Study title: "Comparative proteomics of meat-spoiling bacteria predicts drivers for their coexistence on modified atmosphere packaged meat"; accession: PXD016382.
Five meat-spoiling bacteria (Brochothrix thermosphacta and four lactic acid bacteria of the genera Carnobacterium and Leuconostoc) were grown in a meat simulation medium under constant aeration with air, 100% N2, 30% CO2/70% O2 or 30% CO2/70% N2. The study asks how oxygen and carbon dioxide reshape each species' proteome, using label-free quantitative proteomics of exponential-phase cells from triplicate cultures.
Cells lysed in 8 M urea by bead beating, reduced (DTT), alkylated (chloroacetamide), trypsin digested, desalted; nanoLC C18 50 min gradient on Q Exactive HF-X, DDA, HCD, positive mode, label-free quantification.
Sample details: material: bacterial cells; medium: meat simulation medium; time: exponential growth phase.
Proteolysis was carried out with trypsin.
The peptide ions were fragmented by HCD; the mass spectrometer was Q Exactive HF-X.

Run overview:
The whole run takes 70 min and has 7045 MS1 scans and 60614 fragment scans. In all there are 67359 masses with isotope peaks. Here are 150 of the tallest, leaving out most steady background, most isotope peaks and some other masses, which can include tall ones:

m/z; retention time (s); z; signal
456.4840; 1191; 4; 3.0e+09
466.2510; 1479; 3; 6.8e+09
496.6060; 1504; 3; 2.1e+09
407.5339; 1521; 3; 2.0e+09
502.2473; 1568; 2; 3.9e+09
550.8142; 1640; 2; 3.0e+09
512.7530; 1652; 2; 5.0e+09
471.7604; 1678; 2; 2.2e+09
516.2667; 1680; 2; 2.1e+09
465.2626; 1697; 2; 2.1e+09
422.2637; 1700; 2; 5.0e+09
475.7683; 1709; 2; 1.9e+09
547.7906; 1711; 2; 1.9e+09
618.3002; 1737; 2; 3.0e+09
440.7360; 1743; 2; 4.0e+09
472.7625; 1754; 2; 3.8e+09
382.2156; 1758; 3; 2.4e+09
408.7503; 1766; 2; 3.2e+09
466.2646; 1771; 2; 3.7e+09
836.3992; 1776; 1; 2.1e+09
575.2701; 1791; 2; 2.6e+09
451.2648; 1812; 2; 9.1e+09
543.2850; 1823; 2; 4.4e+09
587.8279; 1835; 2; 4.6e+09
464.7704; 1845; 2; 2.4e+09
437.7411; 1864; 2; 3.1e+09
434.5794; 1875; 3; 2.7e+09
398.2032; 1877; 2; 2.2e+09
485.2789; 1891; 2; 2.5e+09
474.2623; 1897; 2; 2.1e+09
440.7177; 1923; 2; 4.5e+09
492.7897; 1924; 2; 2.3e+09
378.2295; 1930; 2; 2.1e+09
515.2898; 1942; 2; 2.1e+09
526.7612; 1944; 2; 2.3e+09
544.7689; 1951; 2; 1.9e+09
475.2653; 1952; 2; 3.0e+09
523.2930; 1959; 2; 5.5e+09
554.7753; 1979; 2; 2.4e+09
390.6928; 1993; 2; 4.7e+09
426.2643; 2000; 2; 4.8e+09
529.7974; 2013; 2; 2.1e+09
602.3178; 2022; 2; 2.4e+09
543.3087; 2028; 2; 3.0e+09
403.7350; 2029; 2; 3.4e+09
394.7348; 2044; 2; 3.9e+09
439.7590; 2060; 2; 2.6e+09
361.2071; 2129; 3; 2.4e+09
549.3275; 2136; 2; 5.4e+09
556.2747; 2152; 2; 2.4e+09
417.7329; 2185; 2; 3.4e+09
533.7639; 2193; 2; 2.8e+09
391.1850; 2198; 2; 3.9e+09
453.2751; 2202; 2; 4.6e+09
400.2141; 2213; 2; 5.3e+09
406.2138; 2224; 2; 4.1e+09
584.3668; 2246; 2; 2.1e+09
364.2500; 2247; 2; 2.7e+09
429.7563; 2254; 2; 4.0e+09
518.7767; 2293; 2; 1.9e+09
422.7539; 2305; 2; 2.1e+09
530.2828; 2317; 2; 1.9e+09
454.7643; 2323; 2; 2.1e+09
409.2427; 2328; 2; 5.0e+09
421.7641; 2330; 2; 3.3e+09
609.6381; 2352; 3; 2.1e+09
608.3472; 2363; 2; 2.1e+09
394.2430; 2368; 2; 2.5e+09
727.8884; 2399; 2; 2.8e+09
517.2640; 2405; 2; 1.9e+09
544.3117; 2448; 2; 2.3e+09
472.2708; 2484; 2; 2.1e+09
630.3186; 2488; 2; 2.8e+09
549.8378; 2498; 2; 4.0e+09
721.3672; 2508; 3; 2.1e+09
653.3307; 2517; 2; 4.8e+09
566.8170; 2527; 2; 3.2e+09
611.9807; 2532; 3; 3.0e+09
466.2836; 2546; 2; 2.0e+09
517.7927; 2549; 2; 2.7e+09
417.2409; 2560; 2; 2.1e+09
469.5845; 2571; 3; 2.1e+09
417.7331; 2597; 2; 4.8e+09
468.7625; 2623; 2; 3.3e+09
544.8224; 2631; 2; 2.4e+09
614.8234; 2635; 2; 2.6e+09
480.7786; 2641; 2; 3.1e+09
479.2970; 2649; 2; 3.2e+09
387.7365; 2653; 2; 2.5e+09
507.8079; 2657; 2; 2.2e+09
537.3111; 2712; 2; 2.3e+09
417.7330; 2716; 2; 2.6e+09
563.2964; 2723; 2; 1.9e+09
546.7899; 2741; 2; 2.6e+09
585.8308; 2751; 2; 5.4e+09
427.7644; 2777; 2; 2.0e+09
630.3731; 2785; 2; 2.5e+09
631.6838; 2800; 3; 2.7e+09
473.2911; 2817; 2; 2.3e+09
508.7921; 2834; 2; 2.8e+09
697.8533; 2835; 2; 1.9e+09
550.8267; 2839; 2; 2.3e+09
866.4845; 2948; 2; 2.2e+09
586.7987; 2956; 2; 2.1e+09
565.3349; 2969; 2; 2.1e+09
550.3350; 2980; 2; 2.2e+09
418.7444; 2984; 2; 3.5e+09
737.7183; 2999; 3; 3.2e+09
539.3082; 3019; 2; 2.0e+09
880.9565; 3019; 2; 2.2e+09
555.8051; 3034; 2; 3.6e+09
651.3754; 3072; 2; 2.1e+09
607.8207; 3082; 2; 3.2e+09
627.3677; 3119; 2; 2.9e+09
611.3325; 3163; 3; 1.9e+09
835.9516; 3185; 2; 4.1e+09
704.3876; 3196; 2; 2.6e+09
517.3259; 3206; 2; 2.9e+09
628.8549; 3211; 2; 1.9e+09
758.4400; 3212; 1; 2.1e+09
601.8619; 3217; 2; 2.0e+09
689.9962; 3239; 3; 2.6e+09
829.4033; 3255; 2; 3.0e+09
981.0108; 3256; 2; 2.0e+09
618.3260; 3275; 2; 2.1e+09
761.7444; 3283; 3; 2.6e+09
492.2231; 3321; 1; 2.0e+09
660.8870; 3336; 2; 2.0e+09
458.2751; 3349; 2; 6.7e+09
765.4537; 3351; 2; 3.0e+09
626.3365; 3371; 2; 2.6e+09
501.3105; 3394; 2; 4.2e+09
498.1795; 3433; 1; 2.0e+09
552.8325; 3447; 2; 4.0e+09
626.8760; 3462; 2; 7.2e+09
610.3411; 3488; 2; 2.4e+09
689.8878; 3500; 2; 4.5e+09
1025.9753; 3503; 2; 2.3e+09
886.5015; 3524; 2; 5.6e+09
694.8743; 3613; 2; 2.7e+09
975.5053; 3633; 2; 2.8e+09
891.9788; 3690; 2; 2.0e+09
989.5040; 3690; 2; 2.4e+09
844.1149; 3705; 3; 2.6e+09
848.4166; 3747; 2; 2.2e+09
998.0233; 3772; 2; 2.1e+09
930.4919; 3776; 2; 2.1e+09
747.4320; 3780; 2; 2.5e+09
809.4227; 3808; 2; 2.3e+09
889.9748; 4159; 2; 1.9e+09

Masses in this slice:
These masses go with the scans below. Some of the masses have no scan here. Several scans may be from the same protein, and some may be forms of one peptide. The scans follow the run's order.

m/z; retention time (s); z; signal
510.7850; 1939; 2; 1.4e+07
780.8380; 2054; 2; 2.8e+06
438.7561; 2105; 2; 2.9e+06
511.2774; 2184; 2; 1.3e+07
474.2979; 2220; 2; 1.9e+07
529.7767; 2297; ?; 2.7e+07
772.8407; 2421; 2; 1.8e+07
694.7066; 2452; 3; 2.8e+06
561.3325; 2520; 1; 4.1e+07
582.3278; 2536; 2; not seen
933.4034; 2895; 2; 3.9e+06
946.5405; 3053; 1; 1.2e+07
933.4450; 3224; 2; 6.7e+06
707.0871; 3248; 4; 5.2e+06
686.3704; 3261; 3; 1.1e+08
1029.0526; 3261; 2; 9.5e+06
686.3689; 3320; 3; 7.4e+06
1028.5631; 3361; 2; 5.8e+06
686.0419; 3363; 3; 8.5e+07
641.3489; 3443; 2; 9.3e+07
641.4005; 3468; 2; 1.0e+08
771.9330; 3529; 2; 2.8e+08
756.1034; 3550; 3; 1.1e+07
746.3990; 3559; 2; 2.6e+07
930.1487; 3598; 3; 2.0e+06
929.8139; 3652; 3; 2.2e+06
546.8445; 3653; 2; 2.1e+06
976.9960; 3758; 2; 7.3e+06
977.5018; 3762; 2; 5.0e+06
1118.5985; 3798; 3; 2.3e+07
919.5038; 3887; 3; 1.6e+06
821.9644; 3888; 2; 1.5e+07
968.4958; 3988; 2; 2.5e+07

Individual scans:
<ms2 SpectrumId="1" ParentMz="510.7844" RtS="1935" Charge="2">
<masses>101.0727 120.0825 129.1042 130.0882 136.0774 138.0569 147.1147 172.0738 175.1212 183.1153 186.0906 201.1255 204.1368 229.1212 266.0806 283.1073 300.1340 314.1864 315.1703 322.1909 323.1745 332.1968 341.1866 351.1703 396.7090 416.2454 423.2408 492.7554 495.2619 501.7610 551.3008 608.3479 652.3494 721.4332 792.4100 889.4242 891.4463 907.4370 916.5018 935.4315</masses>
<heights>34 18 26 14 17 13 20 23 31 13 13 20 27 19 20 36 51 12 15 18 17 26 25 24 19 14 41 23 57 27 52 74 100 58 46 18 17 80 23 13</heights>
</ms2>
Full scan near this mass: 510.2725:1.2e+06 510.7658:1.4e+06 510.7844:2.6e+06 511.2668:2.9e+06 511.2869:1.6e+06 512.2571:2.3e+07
Sequence: NGQILYQGK (0.99)
Ions assigned: y5 (608.35) | y6 (721.43) | y4 (495.26) | b3 (300.13) | b3-NH3 (283.11) | Imm-Q (101.07) | y2 (204.14) | y3 (332.20) | y1-H2O (129.10) | b2 (172.07) | y1 (147.11) | Imm-Y (136.08) | y3-NH3 (315.17) | y1-NH3 (130.09) | y3-H2O (314.19)

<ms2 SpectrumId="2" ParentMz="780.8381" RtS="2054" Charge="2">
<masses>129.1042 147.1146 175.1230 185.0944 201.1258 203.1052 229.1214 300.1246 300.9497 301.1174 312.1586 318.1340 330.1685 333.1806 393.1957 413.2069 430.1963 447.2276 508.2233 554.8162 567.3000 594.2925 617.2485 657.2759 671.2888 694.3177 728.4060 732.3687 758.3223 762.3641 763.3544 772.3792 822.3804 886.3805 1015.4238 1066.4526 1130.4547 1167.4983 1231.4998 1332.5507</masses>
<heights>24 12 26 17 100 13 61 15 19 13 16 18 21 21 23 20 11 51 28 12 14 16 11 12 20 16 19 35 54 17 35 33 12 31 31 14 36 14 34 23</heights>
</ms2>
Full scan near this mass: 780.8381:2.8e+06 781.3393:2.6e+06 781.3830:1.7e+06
Sequence: DITTDEQSYDAM(ox)R (0.99)
Ions assigned: a2 (201.13) | b2 (229.12) | y6 (758.32) | y9 (1130.45) | y10 (1231.50) | y7 (886.38) | y8 (1015.42) | y4 (508.22) | y1 (175.12) | y3 (393.20) | y11 (1332.55) | b3 (330.17) | y5 (671.29) | b4-H2O (413.21) | int TTD (318.13) | int TT-H2O (185.09) | b3-H2O (312.16) | y6-CH4SO (694.32) | int TTD-H2O (300.12) | y9-CH4SO (1066.45) | y10-CH4SO (1167.50) | int TT (203.11) | y7-CH4SO (822.38) | b6-H2O (657.28)

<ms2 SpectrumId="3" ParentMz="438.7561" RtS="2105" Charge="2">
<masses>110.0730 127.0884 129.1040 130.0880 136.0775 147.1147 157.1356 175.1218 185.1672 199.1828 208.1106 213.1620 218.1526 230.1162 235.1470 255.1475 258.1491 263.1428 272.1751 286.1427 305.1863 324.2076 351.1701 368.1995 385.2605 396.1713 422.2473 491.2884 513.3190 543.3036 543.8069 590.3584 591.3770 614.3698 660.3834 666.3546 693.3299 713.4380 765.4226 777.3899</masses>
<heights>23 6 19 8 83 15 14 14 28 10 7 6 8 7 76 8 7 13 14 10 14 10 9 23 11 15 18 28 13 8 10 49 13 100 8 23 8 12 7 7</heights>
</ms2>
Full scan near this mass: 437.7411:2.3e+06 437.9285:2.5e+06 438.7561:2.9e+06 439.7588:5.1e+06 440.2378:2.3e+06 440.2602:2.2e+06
Sequence: YVTQIPR (0.60); YVTQLPR (0.35)
The I/L forms fit the peaks equally well.
Ions assigned, assuming the first: y5 (614.37) | Imm-Y (136.08) | a2 (235.15) | y1 (175.12) | y2 (272.18) | b2 (263.14) | y4 (513.32) | y6 (713.44) | y3 (385.26) | y2-NH3 (255.15) | int TQ (230.12)

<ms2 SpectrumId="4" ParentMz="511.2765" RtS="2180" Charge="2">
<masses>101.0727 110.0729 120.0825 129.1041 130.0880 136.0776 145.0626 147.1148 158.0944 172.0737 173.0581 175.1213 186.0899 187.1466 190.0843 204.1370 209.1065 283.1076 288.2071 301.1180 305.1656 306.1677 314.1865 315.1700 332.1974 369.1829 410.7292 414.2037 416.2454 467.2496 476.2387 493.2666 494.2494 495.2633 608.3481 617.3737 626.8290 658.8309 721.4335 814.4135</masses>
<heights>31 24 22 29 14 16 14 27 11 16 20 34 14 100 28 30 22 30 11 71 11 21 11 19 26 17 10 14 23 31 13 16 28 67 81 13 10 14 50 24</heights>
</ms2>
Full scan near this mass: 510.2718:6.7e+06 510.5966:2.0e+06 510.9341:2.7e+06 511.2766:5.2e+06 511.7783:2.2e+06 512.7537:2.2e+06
Relative to scan 1, this peptide measures about 0.98 Da heavier. Shared peaks include that scan's y1, y2, y3, y4, y5 and y6. Shifted by that mass: that scan's b2 to 173.06, b3 to 301.12.
Sequence: N(deam)GQILYQGK (0.98)
Ions assigned: y5 (608.35) | b3 (301.12) | y4 (495.26) | y6 (721.43) | Imm-Q (101.07) | y2 (204.14) | b3-H2O (283.11) | y1-H2O (129.10) | y1 (147.11) | y3 (332.20) | b2 (173.06) | y3-NH3 (315.17) | Imm-Y (136.08) | y1-NH3 (130.09) | a2 (145.06) | b4 (414.20) | int GQ (186.09) | int GQ-CO (158.09) | y3-H2O (314.19)

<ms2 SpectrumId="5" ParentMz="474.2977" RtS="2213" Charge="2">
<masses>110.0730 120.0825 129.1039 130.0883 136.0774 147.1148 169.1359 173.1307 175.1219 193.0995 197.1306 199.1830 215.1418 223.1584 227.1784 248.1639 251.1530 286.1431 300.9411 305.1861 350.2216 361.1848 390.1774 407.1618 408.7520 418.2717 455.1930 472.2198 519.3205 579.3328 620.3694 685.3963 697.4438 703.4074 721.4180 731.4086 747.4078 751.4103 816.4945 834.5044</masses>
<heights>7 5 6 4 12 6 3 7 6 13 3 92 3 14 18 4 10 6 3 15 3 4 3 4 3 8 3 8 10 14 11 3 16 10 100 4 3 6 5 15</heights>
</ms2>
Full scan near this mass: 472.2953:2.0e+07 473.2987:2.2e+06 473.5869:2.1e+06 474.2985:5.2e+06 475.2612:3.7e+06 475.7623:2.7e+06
Sequence: IITTTLGTK (0.99)
Ions assigned: y7 (721.42) | a2 (199.18) | b2 (227.18) | y8 (834.50) | y3 (305.19) | y6 (620.37) | y7-H2O (703.41) | y5 (519.32) | y4 (418.27) | y1 (147.11) | y1-H2O (129.10) | y8-H2O (816.49) | y2 (248.16) | y1-NH3 (130.09) | int IT-H2O (197.13) | int IT (215.14) | y8-H2O 2+ (408.75)

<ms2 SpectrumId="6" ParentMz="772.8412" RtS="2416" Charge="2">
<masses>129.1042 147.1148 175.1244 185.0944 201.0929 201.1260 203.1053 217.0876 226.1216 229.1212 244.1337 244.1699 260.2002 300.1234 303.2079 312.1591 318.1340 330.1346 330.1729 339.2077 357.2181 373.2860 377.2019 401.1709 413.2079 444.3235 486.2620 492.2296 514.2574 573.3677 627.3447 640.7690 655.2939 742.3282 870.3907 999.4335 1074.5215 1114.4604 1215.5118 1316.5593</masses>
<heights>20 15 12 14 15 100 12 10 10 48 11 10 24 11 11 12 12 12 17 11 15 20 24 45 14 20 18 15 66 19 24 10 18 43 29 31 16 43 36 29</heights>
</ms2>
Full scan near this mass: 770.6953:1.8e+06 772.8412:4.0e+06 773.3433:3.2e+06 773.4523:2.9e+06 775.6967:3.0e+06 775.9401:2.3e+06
Compared with scan 2, the neutral mass is about 15.99 Da lighter. Shared peaks include scan 2's b2 and b3. Moved by the same mass: scan 2's y3 to 377.20, y4 to 492.23, y5 to 655.29, y6 to 742.33, y7 to 870.39.
Sequence: DITTDEQSYDAMR (0.99)
Ions assigned: a2 (201.13) | b2 (229.12) | y9 (1114.46) | y6 (742.33) | y10 (1215.51) | y8 (999.43) | y7 (870.39) | y11 (1316.56) | y3 (377.20) | y5 (655.29) | b3 (330.17) | y4 (492.23) | b4-H2O (413.21) | int TT-H2O (185.09) | int TT (203.11) | b3-H2O (312.16) | int TTD (318.13) | int TTD-H2O (300.12)

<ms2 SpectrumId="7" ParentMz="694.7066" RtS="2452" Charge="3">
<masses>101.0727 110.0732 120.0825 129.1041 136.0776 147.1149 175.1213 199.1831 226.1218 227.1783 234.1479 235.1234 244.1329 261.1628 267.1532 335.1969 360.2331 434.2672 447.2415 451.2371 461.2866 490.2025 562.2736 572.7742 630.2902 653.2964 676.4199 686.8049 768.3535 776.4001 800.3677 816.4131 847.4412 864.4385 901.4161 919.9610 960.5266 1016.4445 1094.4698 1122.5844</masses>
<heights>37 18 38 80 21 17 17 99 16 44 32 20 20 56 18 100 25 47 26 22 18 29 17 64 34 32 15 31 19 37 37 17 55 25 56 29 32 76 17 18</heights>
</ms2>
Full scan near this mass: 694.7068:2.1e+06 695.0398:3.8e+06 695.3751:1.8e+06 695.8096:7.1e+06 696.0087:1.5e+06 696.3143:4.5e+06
Sequence: IIQPHQNYQIATLDHYK (0.90)
Ions assigned: a2 (199.18) | y1-H2O (129.10) | y7 (847.44) | b2 (227.18) | Imm-Q (101.07) | y6 (776.40) | y8 (960.53) | y15-NH3 2+ (919.96) | y3 (447.24) | y14 2+ (864.44) | Imm-Y (136.08) | int PHQNYQ (768.35) | b9 (1122.58) | Imm-H (110.07) | y4 (562.27) | y1 (147.11)

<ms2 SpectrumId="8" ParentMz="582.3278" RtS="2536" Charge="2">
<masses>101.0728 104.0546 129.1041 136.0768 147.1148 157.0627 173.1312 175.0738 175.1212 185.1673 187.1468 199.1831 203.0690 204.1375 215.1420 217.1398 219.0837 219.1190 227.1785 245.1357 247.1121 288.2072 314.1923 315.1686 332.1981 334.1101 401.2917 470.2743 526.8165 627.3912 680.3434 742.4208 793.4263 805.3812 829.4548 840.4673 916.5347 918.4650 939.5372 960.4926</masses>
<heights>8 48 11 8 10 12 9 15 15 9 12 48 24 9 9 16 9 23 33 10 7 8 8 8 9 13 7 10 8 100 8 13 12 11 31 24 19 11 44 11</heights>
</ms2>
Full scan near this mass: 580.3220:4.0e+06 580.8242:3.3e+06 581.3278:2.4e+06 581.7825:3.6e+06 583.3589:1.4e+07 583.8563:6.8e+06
Sequence: none found

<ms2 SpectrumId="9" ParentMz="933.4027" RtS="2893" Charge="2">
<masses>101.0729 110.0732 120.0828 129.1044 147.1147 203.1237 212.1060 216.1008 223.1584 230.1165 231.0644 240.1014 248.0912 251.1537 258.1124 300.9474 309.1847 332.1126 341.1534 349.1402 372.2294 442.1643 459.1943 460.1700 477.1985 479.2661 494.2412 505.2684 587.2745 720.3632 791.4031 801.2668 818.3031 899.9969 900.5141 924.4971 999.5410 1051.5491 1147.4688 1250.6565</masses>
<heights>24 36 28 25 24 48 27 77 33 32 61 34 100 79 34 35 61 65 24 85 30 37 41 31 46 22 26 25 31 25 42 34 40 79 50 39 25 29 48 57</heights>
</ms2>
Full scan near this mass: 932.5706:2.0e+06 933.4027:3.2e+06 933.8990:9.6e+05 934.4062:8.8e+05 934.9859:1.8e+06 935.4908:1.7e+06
Sequence: VMDDNNELTDLEQTND (0.90)
Ions assigned: y2 (248.09) | y3 (349.14) | y3-NH3 (332.11) | y2-NH3 (231.06) | a2 (203.12) | b10 (1147.47) | y4 (477.20) | y4-H2O (459.19) | b7 (818.30) | b7-NH3 (801.27) | y4-NH3 (460.17) | Imm-Q (101.07)

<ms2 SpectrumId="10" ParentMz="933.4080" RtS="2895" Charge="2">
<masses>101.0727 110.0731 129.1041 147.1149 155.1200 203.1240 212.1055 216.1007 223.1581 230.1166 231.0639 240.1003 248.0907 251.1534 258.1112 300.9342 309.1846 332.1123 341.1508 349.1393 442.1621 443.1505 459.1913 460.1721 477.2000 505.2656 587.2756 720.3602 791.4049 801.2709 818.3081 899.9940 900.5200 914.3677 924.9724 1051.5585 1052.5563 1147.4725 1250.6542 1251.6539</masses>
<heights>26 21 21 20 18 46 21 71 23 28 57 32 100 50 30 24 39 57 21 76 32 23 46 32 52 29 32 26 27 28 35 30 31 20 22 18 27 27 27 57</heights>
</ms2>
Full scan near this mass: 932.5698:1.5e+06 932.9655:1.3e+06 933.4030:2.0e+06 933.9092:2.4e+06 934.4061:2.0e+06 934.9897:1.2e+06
Same precursor as scan 9 and at about the same time. Shared peaks include that scan's b7, b10, y2, y3 and y4.
Sequence: VMDDNNELTDLEQTND (0.90)
Ions assigned: y2 (248.09) | y3 (349.14) | int TN (216.10) | y3-NH3 (332.11) | y2-NH3 (231.06) | y4 (477.20) | y4-H2O (459.19) | a2 (203.12) | b7 (818.31) | int EQ-H2O (240.10) | y4-NH3 (460.17) | int EQ (258.11) | int QT (230.12) | b10 (1147.47) | Imm-Q (101.07) | int QT-H2O (212.11) | b8-NH3 (914.37)

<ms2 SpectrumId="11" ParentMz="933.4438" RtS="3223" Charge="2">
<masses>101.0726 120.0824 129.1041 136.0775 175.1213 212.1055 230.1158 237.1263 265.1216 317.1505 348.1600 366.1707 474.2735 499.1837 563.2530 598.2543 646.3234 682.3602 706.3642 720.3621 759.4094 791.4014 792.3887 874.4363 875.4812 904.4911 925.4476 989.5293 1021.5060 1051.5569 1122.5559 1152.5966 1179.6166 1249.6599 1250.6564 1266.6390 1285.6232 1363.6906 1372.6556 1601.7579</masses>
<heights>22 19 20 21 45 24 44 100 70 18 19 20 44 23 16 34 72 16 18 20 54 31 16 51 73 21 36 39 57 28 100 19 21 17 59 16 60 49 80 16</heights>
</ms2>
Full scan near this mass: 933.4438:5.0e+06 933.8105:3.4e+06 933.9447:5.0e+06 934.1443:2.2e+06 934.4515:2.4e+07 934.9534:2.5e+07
Sequence: TYTQSYTFDIGDAIDR (0.99)
Ions assigned: a2 (237.13) | y10 (1122.56) | y12 (1372.66) | y6 (646.32) | b2 (265.12) | y11 (1285.62) | y9 (1021.51) | y7 (759.41) | y8 (874.44) | y1 (175.12) | int TQ (230.12) | y4 (474.27) | int TQ-H2O (212.11) | Imm-Q (101.07) | Imm-Y (136.08) | b3 (366.17) | Imm-F (120.08) | b3-H2O (348.16) | int TQS (317.15) | b5-H2O (563.25) | y14 (1601.76)

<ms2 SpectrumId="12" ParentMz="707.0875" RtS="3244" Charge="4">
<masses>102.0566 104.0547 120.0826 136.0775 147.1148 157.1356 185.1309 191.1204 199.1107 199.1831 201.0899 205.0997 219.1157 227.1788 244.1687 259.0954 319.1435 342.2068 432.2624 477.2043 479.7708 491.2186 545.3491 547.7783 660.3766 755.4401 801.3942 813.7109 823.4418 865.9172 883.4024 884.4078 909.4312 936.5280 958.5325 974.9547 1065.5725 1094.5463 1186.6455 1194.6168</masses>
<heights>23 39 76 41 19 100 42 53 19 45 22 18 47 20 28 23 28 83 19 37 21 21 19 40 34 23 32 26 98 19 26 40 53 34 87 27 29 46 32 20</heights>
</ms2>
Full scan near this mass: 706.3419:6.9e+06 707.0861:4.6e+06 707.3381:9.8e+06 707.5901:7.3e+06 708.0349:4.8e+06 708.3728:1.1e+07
Sequence: AITTPTYEMSEDDEDYHFIHGLLK (0.90)
Ions assigned: a2 (157.14) | Imm-F (120.08) | y15 2+ (909.43) | b2 (185.13) | Imm-Y (136.08) | Imm-M (104.05) | y13 2+ (801.39) | y16 2+ (974.95) | y20 3+ (813.71) | Imm-E (102.06) | int PTYE (491.22) | y1 (147.11) | y14 2+ (865.92)

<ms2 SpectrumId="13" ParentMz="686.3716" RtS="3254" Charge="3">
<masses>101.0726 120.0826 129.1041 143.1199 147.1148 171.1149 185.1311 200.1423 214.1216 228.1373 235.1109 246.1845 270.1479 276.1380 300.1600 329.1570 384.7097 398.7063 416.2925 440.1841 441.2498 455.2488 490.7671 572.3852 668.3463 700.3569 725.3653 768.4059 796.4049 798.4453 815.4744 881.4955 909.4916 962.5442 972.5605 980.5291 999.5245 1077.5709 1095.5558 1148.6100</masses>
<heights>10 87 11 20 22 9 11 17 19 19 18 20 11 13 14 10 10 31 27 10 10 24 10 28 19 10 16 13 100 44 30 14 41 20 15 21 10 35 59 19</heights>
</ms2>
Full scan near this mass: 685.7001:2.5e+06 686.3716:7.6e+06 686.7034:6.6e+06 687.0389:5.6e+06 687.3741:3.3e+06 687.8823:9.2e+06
Sequence: GDRPLEGALADFQN(deam)GVGLVK (0.98)
Ions assigned: b8 (796.40) | Imm-F (120.08) | b11 (1095.56) | y8-NH3 (798.45) | b9 (909.49) | y10 (1077.57) | b8 2+ (398.71) | y8 (815.47) | y6 (572.39) | y4 (416.29) | b9 2+ (455.25) | y1 (147.11) | b10 (980.53) | y2 (246.18) | int GL-CO (143.12) | y9 (962.54) | y11 (1148.61) | b6 (668.35) | int GVG (214.12) | b7 (725.37) | a9 (881.50) | int LEG (300.16) | a8 (768.41) | int FQ (276.14) | y1-H2O (129.10) | int AL (185.13) | b10 2+ (490.77) | Imm-Q (101.07) | int GL (171.11)

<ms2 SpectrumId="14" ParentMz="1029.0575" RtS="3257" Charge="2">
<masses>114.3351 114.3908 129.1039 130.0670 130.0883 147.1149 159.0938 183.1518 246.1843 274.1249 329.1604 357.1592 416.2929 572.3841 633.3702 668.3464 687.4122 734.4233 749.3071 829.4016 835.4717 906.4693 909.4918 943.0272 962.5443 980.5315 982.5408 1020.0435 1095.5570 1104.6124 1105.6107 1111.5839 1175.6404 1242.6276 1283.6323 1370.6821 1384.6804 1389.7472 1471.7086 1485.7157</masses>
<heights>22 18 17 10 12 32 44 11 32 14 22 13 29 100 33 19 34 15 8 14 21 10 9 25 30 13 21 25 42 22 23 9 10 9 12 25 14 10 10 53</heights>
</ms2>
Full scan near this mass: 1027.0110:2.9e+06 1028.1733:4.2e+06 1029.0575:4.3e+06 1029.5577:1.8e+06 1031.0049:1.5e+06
Same neutral mass as scan 13, in a different charge state and at about the same time. Shared peaks include that scan's b9, b10, b11, y1, y2, y4, y6 and y9.
Sequence: GDRPLEGALADFQN(deam)GVGLVK (0.99)
Ions assigned: y6 (572.38) | b14 (1485.72) | b11 (1095.56) | y7 (687.41) | y2 (246.18) | y1 (147.11) | y9 (962.54) | y4 (416.29) | y18 2+ (943.03) | b13 (1370.68) | precursor-H2O 2+ (1020.04) | b3 (329.16) | b6 (668.35) | y1-H2O (129.10) | b10 (980.53) | y1-NH3 (130.09) | y14 (1389.75) | b18 2+ (906.47) | b9 (909.49) | b12 (1242.63)

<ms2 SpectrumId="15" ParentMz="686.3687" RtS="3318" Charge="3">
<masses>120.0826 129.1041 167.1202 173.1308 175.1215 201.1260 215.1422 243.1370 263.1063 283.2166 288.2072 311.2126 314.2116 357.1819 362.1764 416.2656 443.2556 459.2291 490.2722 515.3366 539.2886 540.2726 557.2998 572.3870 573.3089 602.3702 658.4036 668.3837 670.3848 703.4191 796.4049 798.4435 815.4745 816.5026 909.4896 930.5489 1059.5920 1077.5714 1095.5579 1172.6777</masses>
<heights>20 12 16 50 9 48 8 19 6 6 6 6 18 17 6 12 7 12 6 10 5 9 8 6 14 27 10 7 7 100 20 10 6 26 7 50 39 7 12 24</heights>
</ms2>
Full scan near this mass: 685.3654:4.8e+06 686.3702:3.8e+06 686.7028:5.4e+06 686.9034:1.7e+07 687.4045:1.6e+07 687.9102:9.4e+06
The same precursor as scan 13. Recurring here: scan 13's b8, b9, b11, y6, y8 and y10.
Sequence: GDRPLEGALADFQN(deam)GVGLVK (0.90)
Ions assigned: b8 (796.40) | Imm-F (120.08) | y1-H2O (129.10) | b11 (1095.56) | y8-NH3 (798.44) | y7-NH3 (670.38) | y10 (1077.57) | b9 (909.49) | y8 (815.47) | y6 (572.39) | y10 2+ (539.29)

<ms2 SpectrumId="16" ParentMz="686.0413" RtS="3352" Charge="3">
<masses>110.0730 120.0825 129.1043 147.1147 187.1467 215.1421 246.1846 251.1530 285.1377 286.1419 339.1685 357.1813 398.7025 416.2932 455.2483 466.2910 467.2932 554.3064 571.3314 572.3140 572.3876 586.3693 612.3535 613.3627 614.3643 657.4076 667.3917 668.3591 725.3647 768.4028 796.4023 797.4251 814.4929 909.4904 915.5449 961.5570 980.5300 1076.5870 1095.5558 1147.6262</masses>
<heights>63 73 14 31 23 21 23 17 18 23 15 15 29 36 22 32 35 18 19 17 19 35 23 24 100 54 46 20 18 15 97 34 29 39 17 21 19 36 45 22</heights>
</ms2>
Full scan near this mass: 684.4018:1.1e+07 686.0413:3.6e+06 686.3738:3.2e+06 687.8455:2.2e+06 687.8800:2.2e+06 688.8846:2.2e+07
Compared with scan 15, this peptide measures about 0.98 Da lighter. The peaks in common include that scan's b8, b9, b11 and y6. Moved by the same mass: that scan's y8 to 814.49, y10 to 1076.59.
Sequence: GDRPLEGALADFQNGVGLVK (0.99)
Ions assigned: b8 (796.40) | Imm-F (120.08) | b11 (1095.56) | b9 (909.49) | y10 (1076.59) | y4 (416.29) | y1 (147.11) | y8 (814.49) | b8 2+ (398.70) | y2 (246.18) | y11 (1147.63) | b9 2+ (455.25) | y9 (961.56) | y6 (572.39) | b10 (980.53) | b7 (725.36) | y1-H2O (129.10)

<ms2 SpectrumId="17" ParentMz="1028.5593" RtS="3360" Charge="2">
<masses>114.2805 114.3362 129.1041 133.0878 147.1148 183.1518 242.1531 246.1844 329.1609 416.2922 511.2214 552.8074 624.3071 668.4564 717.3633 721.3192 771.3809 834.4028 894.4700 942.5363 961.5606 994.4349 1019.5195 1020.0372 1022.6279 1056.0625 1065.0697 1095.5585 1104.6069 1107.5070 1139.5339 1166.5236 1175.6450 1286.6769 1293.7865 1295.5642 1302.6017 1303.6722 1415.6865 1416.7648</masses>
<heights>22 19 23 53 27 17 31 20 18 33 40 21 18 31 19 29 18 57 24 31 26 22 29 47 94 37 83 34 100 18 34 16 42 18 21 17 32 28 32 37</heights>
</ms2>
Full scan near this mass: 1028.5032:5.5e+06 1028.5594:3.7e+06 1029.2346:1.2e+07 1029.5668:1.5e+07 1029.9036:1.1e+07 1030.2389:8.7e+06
The same neutral mass as scan 16, at another charge and at about the same time. The peaks in common include scan 16's b11, y1, y2, y4 and y9.
Sequence: GDRPLEGALADFQNGVGLVK (0.90)
Ions assigned: precursor-NH3 2+ (1020.04) | b11 (1095.56) | y4 (416.29) | int GAL (242.15) | y18 2+ (942.54) | y1 (147.11) | y9 (961.56) | y1-H2O (129.10) | y2 (246.18) | b15 2+ (771.38) | b3 (329.16)

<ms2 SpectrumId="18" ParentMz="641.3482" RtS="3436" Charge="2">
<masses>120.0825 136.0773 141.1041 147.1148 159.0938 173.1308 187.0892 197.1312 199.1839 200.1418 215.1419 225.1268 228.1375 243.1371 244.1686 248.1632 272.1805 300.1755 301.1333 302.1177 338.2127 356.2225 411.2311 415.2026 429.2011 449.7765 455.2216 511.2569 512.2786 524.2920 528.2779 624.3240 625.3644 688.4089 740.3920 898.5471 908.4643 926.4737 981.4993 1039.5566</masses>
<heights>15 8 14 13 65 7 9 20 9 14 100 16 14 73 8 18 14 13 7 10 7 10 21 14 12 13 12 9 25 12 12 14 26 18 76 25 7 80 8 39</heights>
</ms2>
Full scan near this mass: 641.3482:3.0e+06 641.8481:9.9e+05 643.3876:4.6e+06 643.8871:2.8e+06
Sequence: ELLWDLTYTK (0.99)
Ions assigned: a2 (215.14) | y7 (926.47) | y6 (740.39) | b2 (243.14) | Imm-W (159.09) | y8 (1039.56) | y5 (625.36) | y4 (512.28) | y3 (411.23) | y2 (248.16) | b2-H2O (225.13) | int LW-CO (272.18) | int LWD (415.20) | y1 (147.11) | int LW (300.18) | b4-H2O (524.29) | b3 (356.22) | int WD (302.12) | Imm-Y (136.08) | y7-H2O (908.46) | b3-H2O (338.21)

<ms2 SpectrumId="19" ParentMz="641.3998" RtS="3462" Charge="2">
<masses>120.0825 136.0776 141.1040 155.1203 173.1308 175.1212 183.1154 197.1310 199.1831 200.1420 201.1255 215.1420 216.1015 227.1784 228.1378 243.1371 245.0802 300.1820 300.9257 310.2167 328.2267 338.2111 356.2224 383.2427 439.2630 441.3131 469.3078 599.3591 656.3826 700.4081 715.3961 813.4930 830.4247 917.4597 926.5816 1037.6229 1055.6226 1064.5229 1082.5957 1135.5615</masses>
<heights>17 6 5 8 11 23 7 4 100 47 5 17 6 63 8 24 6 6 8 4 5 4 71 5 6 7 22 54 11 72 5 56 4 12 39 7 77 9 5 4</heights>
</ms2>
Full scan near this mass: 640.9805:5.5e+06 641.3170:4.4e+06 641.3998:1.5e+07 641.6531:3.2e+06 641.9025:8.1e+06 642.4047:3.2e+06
Sequence: IIELITPIVDR (0.99)
Ions assigned: a2 (199.18) | y9 (1055.62) | y6 (700.41) | b3 (356.22) | b2 (227.18) | y7 (813.49) | y5 (599.36) | y8 (926.58) | int IE (243.14) | y1 (175.12) | b4 (469.31) | int IT (215.14) | a4 (441.31) | y5 2+ (300.18) | a3 (328.23) | b3-H2O (338.21) | int IT-H2O (197.13) | int PIV (310.22)
Apparently also in the isolation window: NIEDVTNAFSDFANHVK (3+, m/z 640.98): b2 (228.14) | y3 (383.24) | y6 (715.40) | y7 (830.42) | y8 (917.46) | y9 (1064.52) | y10 (1135.56)

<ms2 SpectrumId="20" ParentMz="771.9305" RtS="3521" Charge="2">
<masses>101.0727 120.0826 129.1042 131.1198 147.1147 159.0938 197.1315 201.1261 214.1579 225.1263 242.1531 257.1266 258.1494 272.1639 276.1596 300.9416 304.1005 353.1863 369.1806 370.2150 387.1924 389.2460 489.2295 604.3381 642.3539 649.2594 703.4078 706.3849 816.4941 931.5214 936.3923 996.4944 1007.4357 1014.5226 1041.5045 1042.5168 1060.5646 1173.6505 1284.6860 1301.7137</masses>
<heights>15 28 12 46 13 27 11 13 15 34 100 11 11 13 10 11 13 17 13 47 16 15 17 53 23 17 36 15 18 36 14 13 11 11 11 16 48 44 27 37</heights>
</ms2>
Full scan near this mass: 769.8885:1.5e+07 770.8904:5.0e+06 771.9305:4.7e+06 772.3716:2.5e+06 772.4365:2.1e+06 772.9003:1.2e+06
Sequence: LQQLEDIVSQLEK (0.99)
Ions assigned: b2 (242.15) | y5 (604.34) | y9 (1060.56) | b3 (370.22) | y10 (1173.65) | y11 (1301.71) | y6 (703.41) | y8 (931.52) | b2-NH3 (225.13) | y11-NH3 (1284.69) | y11-H2O 2+ (642.35) | y7 (816.49) | b3-NH3 (353.19) | Imm-Q (101.07) | y3 (389.25) | a2 (214.16) | y12-H2O 2+ (706.38) | y1 (147.11) | y1-H2O (129.10) | int QQ (257.13) | y2-H2O (258.15) | y2 (276.16)

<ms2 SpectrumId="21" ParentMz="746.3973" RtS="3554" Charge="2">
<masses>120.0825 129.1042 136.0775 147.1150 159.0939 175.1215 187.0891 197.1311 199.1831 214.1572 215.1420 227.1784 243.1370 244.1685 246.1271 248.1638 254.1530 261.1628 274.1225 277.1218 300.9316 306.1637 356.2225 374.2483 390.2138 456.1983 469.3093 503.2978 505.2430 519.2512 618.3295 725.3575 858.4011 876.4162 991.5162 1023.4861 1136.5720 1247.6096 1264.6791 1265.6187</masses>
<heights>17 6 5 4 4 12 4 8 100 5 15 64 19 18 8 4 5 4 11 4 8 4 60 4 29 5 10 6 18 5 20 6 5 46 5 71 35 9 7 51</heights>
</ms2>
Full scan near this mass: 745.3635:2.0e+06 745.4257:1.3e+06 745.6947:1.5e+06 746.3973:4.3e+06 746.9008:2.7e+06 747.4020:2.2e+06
Sequence: IIELFEELDSQR (0.99)
Ions assigned: a2 (199.18) | y8 (1023.49) | b2 (227.18) | b3 (356.22) | y10 (1265.62) | y7 (876.42) | y9 (1136.57) | y3 (390.21) | y5 (618.33) | int IE (243.14) | y4 (505.24) | Imm-F (120.08) | int IE-CO (215.14) | y1 (175.12) | b4 (469.31) | y10-H2O (1247.61) | y7-H2O (858.40) | int ELFE (519.25) | int LF (261.16) | int FE (277.12)

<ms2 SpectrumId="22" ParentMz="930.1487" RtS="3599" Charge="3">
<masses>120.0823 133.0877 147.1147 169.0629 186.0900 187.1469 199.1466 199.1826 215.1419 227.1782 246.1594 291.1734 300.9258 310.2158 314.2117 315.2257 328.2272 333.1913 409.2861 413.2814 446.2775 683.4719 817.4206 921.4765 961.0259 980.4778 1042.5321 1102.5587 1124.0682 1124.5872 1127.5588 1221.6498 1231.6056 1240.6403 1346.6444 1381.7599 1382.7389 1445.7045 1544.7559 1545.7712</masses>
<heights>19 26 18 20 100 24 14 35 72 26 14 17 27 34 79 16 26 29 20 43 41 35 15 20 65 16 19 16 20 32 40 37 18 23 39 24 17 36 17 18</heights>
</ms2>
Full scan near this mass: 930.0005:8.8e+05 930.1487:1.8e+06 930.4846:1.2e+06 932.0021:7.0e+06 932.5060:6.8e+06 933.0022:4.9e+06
Sequence: GQLNQYELLESMPHAINPMLM(ox)TLK with an M+1 precursor (0.45); GQLNQYELLESMPHAINPM(ox)LMTLK with an M+1 precursor (0.25)
Localization is not certain.
Ions assigned, assuming the first: b2 (186.09) | y12 (1381.76) | b2-NH3 (169.06) | y16 2+ (921.48) | y19 2+ (1124.07) | y18 2+ (1042.53) | y1 (147.11)

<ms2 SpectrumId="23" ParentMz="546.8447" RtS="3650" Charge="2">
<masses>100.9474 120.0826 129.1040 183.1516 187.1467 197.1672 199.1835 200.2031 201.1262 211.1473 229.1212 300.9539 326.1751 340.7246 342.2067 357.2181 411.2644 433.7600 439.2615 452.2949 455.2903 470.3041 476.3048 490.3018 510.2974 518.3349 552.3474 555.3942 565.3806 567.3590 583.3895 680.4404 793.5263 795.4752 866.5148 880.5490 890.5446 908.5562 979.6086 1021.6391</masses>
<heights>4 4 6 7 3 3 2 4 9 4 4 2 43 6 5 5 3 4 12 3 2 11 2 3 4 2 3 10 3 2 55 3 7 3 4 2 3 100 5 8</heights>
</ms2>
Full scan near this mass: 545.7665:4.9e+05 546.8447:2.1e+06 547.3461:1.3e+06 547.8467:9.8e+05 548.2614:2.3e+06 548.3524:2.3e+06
Sequence: EVLLKVYTK (0.85)
Ions assigned: b5 (583.39) | a5 (555.39) | a2 (201.13) | y1-H2O (129.10) | b3 (342.21) | b2 (229.12) | y4 (510.30) | b5-H2O (565.38) | b4 (455.29)

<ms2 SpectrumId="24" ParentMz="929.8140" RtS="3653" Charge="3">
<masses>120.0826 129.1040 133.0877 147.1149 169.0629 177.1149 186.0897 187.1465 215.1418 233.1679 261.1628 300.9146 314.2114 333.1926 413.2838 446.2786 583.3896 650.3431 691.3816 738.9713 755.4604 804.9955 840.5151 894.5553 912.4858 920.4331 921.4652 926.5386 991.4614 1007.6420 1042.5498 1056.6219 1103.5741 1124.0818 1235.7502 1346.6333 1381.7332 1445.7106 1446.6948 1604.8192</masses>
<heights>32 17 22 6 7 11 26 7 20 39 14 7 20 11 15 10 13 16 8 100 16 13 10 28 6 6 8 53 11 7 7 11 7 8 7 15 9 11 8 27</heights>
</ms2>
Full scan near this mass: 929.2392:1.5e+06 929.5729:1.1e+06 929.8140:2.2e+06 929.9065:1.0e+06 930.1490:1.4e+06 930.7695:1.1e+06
Sequence: GQLNQYELLESMPHAINPMLM(ox)TLK (0.50); GQLNQYELLESMPHAINPM(ox)LMTLK (0.35)
Localization is not certain.
Ions assigned, assuming the first: b2 (186.09) | y1-H2O (129.10) | y19 2+ (1124.08) | y12 2+ (691.38) | y18 2+ (1042.55) | b2-NH3 (169.06) | y1 (147.11) | y16-H2O 2+ (912.49)

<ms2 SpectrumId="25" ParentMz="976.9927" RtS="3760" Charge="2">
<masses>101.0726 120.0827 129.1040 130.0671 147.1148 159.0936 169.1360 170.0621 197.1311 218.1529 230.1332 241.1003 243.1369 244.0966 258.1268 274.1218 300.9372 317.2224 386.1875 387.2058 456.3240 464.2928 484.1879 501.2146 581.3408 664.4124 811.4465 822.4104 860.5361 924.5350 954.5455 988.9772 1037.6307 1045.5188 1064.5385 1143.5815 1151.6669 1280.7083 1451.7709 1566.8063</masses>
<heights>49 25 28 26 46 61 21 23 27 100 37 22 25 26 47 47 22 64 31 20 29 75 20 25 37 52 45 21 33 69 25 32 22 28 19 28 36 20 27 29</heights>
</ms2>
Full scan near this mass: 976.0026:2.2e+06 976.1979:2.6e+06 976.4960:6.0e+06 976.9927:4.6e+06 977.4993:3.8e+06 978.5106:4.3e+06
Sequence: WAQDGNENILM(ox)SLFVAK with an M+1 precursor (0.99)
Ions assigned: y2 (218.15) | y4 (464.29) | y8 (924.54) | y3 (317.22) | Imm-W (159.09) | y6 (664.41) | Imm-Q (101.07) | b2 (258.13) | y1 (147.11) | y7 (811.45) | a2 (230.13) | y10 (1151.67) | y8-CH4SO (860.54) | b3 (386.19) | y14 (1566.81) | y1-H2O (129.10) | y13 (1451.77) | int QD (244.10) | Imm-F (120.08) | b4 (501.21) | y11 (1280.71) | b4-NH3 (484.19)

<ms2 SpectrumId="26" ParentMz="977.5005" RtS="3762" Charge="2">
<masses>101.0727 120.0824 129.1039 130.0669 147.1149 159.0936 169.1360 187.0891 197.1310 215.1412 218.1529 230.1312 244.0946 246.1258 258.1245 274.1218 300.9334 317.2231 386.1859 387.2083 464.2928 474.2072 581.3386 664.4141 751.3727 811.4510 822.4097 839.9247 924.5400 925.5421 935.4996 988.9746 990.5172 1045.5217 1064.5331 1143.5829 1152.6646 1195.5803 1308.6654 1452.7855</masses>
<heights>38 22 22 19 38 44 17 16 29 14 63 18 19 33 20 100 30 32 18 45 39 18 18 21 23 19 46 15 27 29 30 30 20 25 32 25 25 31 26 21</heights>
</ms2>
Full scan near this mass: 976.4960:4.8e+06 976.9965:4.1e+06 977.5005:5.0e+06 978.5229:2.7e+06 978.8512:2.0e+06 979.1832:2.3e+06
Sequence: WAQDGNENILM(ox)SLFVAK with an M+2 precursor (0.90); WAQDGNEN(deam)ILM(ox)SLFVAK with an M+1 precursor (0.05)
Either deamidation, or the instrument picked a heavier isotope.
Ions assigned, assuming the first: y2 (218.15) | Imm-W (159.09) | y4 (464.29) | y1 (147.11) | Imm-Q (101.07) | y3 (317.22) | y8 isotope (925.54) | y8 (924.54) | Imm-F (120.08) | y1-H2O (129.10) | y6 (664.41) | b2 (258.12) | y7 (811.45) | b3 (386.19) | a2 (230.13)

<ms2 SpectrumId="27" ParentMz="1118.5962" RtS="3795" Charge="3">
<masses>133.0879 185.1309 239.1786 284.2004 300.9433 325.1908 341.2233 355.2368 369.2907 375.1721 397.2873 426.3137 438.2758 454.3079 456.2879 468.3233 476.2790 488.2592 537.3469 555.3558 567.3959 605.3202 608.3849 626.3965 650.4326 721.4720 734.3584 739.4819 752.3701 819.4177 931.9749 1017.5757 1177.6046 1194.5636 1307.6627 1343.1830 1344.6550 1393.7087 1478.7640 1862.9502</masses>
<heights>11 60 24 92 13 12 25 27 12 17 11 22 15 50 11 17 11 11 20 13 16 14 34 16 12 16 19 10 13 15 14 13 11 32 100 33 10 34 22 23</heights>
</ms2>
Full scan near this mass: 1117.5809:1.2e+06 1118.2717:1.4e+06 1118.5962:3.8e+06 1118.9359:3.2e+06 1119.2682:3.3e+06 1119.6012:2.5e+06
Sequence: IAVLGLTAPYNLTYPSLGWKPYDVDETIDK with an M+1 precursor (0.90)
Ions assigned: y22 2+ (1307.66) | b3 (284.20) | b2 (185.13) | b5 (454.31) | y24 2+ (1393.71) | y23 2+ (1343.18) | y10 (1194.56) | int AVLG (341.22) | y16 (1862.95) | y26 2+ (1478.76) | a5 (426.31) | int PYN (375.17) | b8-H2O (721.47) | b6 (567.40) | y7 (819.42) | y16 2+ (931.97) | y5 (605.32) | int PYNLTY (752.37) | a4 (369.29) | b7-H2O (650.43) | y20 2+ (1177.60) | int PYNL (488.26) | y4 (476.28) | b4 (397.29) | b8 (739.48)

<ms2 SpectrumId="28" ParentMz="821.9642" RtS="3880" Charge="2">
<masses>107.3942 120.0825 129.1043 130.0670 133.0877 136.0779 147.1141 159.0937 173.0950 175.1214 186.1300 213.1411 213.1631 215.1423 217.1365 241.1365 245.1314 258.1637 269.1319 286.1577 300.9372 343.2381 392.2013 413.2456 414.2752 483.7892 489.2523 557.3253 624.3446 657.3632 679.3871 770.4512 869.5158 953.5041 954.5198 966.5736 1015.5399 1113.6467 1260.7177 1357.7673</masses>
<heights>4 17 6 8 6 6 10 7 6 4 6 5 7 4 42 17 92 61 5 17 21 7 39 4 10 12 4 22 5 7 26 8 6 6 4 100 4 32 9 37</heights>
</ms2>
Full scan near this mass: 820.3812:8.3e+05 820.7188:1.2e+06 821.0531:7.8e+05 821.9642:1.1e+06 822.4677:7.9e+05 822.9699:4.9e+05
Sequence: WVPFFPVIQDAPVK (0.99)
Ions assigned: y9 (966.57) | int PF (245.13) | a2 (258.16) | int PF-CO (217.14) | int PFF (392.20) | y12 (1357.77) | y10 (1113.65) | y12 2+ (679.39) | y10 2+ (557.33) | b2 (286.16) | Imm-F (120.08) | y9 2+ (483.79) | y4 (414.28) | y1 (147.11) | y11 (1260.72) | y7 (770.45) | int VI (213.16) | y3 (343.24) | Imm-W (159.09) | y6 (657.36) | y8 (869.52) | y1-H2O (129.10) | int PVIQDA (624.34) | int PFFP (489.25)

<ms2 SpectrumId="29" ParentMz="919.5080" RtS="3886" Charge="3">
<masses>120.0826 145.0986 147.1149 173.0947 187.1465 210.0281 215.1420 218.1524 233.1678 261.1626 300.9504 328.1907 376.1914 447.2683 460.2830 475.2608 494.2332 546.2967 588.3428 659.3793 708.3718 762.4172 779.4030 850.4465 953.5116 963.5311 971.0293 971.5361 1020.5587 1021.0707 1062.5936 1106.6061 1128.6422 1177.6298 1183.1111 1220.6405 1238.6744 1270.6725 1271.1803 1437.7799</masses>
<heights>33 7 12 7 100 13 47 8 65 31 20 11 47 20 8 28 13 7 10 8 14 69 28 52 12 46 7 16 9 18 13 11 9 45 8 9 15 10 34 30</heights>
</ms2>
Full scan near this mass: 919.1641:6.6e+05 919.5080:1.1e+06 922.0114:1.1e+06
Sequence: TLTDNGLVLLTDHGEIILNFDEIAK with an M+2 precursor (0.60); TLTDN(deam)GLVLLTDHGEIILNFDEIAK with an M+1 precursor (0.25)
Either deamidation, or the instrument picked a heavier isotope.
Ions assigned, assuming the first: a2 (187.15) | b2 (215.14) | y23 2+ isotope (1271.18) | Imm-F (120.08) | y8 2+ (475.26) | y17 2+ isotope (971.54) | b12-H2O (1238.67) | y9 (1062.59) | y1 (147.11) | y23 2+ (1270.67) | y10 2+ (588.34) | y18 2+ (1020.56) | y4 (460.28) | y2 (218.15) | y17 2+ (971.03)

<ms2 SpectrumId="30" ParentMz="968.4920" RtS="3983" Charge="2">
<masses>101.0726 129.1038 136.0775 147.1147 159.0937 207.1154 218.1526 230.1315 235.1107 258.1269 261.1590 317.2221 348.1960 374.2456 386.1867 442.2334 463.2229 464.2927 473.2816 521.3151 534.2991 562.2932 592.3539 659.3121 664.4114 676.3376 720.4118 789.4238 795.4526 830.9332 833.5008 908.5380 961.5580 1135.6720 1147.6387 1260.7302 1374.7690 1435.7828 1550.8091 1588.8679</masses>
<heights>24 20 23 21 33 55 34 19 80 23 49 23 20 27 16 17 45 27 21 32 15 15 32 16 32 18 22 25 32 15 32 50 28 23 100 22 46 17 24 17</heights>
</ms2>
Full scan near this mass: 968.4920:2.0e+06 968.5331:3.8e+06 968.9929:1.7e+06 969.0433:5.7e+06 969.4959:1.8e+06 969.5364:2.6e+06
Sequence: WAQDGNENILMSLFVAK (0.90)
Ions assigned: y8 (908.54) | y2 (218.15) | Imm-W (159.09) | y7 (795.45) | y6 (664.41) | y4 (464.29) | Imm-Q (101.07) | y14 (1550.81) | y10 (1135.67) | y3 (317.22) | b2 (258.13) | y1 (147.11) | int SLF (348.20) | y1-H2O (129.10) | a2 (230.13) | y13 (1435.78) | b3 (386.19) | y15-H2O 2+ (830.93)

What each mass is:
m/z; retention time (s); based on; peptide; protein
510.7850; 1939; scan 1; NGQILYQGK; 5'-nucleotidase family protein in cluster with NagD-like phosphatase (A0ABM9V1V7)
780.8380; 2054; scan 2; DITTDEQSYDAM(ox)R; 5'-nucleotidase family protein in cluster with NagD-like phosphatase (A0ABM9V1V7)
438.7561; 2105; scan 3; YVTQIPR (I or L uncertain); 5'-nucleotidase family protein in cluster with NagD-like phosphatase (A0ABM9V1V7)
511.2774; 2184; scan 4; N(deam)GQILYQGK; 5'-nucleotidase family protein in cluster with NagD-like phosphatase (A0ABM9V1V7)
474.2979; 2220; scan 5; IITTTLGTK; 5'-nucleotidase family protein in cluster with NagD-like phosphatase (A0ABM9V1V7)
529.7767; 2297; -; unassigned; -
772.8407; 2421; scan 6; DITTDEQSYDAMR; 5'-nucleotidase family protein in cluster with NagD-like phosphatase (A0ABM9V1V7)
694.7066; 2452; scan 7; IIQPHQNYQIATLDHYK; 5'-nucleotidase family protein in cluster with NagD-like phosphatase (A0ABM9V1V7)
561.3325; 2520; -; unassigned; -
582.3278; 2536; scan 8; unassigned; -
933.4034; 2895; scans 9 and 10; VMDDNNELTDLEQTND; xseB
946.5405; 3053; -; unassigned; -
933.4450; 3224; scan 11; TYTQSYTFDIGDAIDR; 5'-nucleotidase family protein in cluster with NagD-like phosphatase (A0ABM9V1V7)
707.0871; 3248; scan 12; AITTPTYEMSEDDEDYHFIHGLLK; 5'-nucleotidase family protein in cluster with NagD-like phosphatase (A0ABM9V1V7)
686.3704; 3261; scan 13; GDRPLEGALADFQN(deam)GVGLVK; xseB
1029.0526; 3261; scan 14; GDRPLEGALADFQN(deam)GVGLVK; xseB
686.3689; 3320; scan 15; GDRPLEGALADFQN(deam)GVGLVK; xseB
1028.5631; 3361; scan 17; GDRPLEGALADFQNGVGLVK; xseB
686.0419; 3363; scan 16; GDRPLEGALADFQNGVGLVK; xseB
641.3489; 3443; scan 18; ELLWDLTYTK; rimP
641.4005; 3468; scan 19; IIELITPIVDR; rimP
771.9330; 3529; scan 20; LQQLEDIVSQLEK; xseB
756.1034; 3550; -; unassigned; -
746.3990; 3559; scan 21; IIELFEELDSQR; 5'-nucleotidase family protein in cluster with NagD-like phosphatase (A0ABM9V1V7)
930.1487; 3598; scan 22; GQLNQYELLESMPHAINPMLM(ox)TLK with an M+1 precursor (only a guess); 5'-nucleotidase family protein in cluster with NagD-like phosphatase (A0ABM9V1V7), if the peptide is right
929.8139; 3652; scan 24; GQLNQYELLESMPHAINPMLM(ox)TLK (site uncertain); 5'-nucleotidase family protein in cluster with NagD-like phosphatase (A0ABM9V1V7)
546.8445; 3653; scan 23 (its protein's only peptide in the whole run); EVLLKVYTK; Bacteriocin immunity protein (A0AAW8RCY6) (rests on one peptide)
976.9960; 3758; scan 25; WAQDGNENILM(ox)SLFVAK with an M+1 precursor; rimP
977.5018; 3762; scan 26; WAQDGNENILM(ox)SLFVAK with an M+2 precursor; rimP
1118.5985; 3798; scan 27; IAVLGLTAPYNLTYPSLGWKPYDVDETIDK with an M+1 precursor; 5'-nucleotidase family protein in cluster with NagD-like phosphatase (A0ABM9V1V7)
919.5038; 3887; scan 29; TLTDNGLVLLTDHGEIILNFDEIAK with an M+2 precursor (uncertain); rimP
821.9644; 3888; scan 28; WVPFFPVIQDAPVK; 5'-nucleotidase family protein in cluster with NagD-like phosphatase (A0ABM9V1V7)
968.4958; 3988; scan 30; WAQDGNENILMSLFVAK; rimP

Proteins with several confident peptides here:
- Scans 1, 2, 3, 4, 5, 6, 7, 11, 12, 21, 24, 27 and 28: 11 peptides of 5'-nucleotidase family protein in cluster with NagD-like phosphatase (C122C_1267, A0ABM9V1V7). These scans cover residues 34-49, 122-160, 243-266, 276-295, 320-343, 347-358 and 389-428 of its 450 residues. Scan 22 may belong here too.
- Scans 9, 10, 13, 14, 15, 16, 17 and 20: 3 peptides of Exodeoxyribonuclease 7 small subunit (xseB, A0A9Q3SXJ4). These scans cover residues 11-43 and 59-74 of its 74 residues.
- Scans 18, 19, 25, 26, 29 and 30: 4 peptides of Ribosome maturation factor RimP (rimP, A0A9Q3SUM2). These scans cover residues 9-19, 22-31, 99-115 and 127-151 of its 158 residues.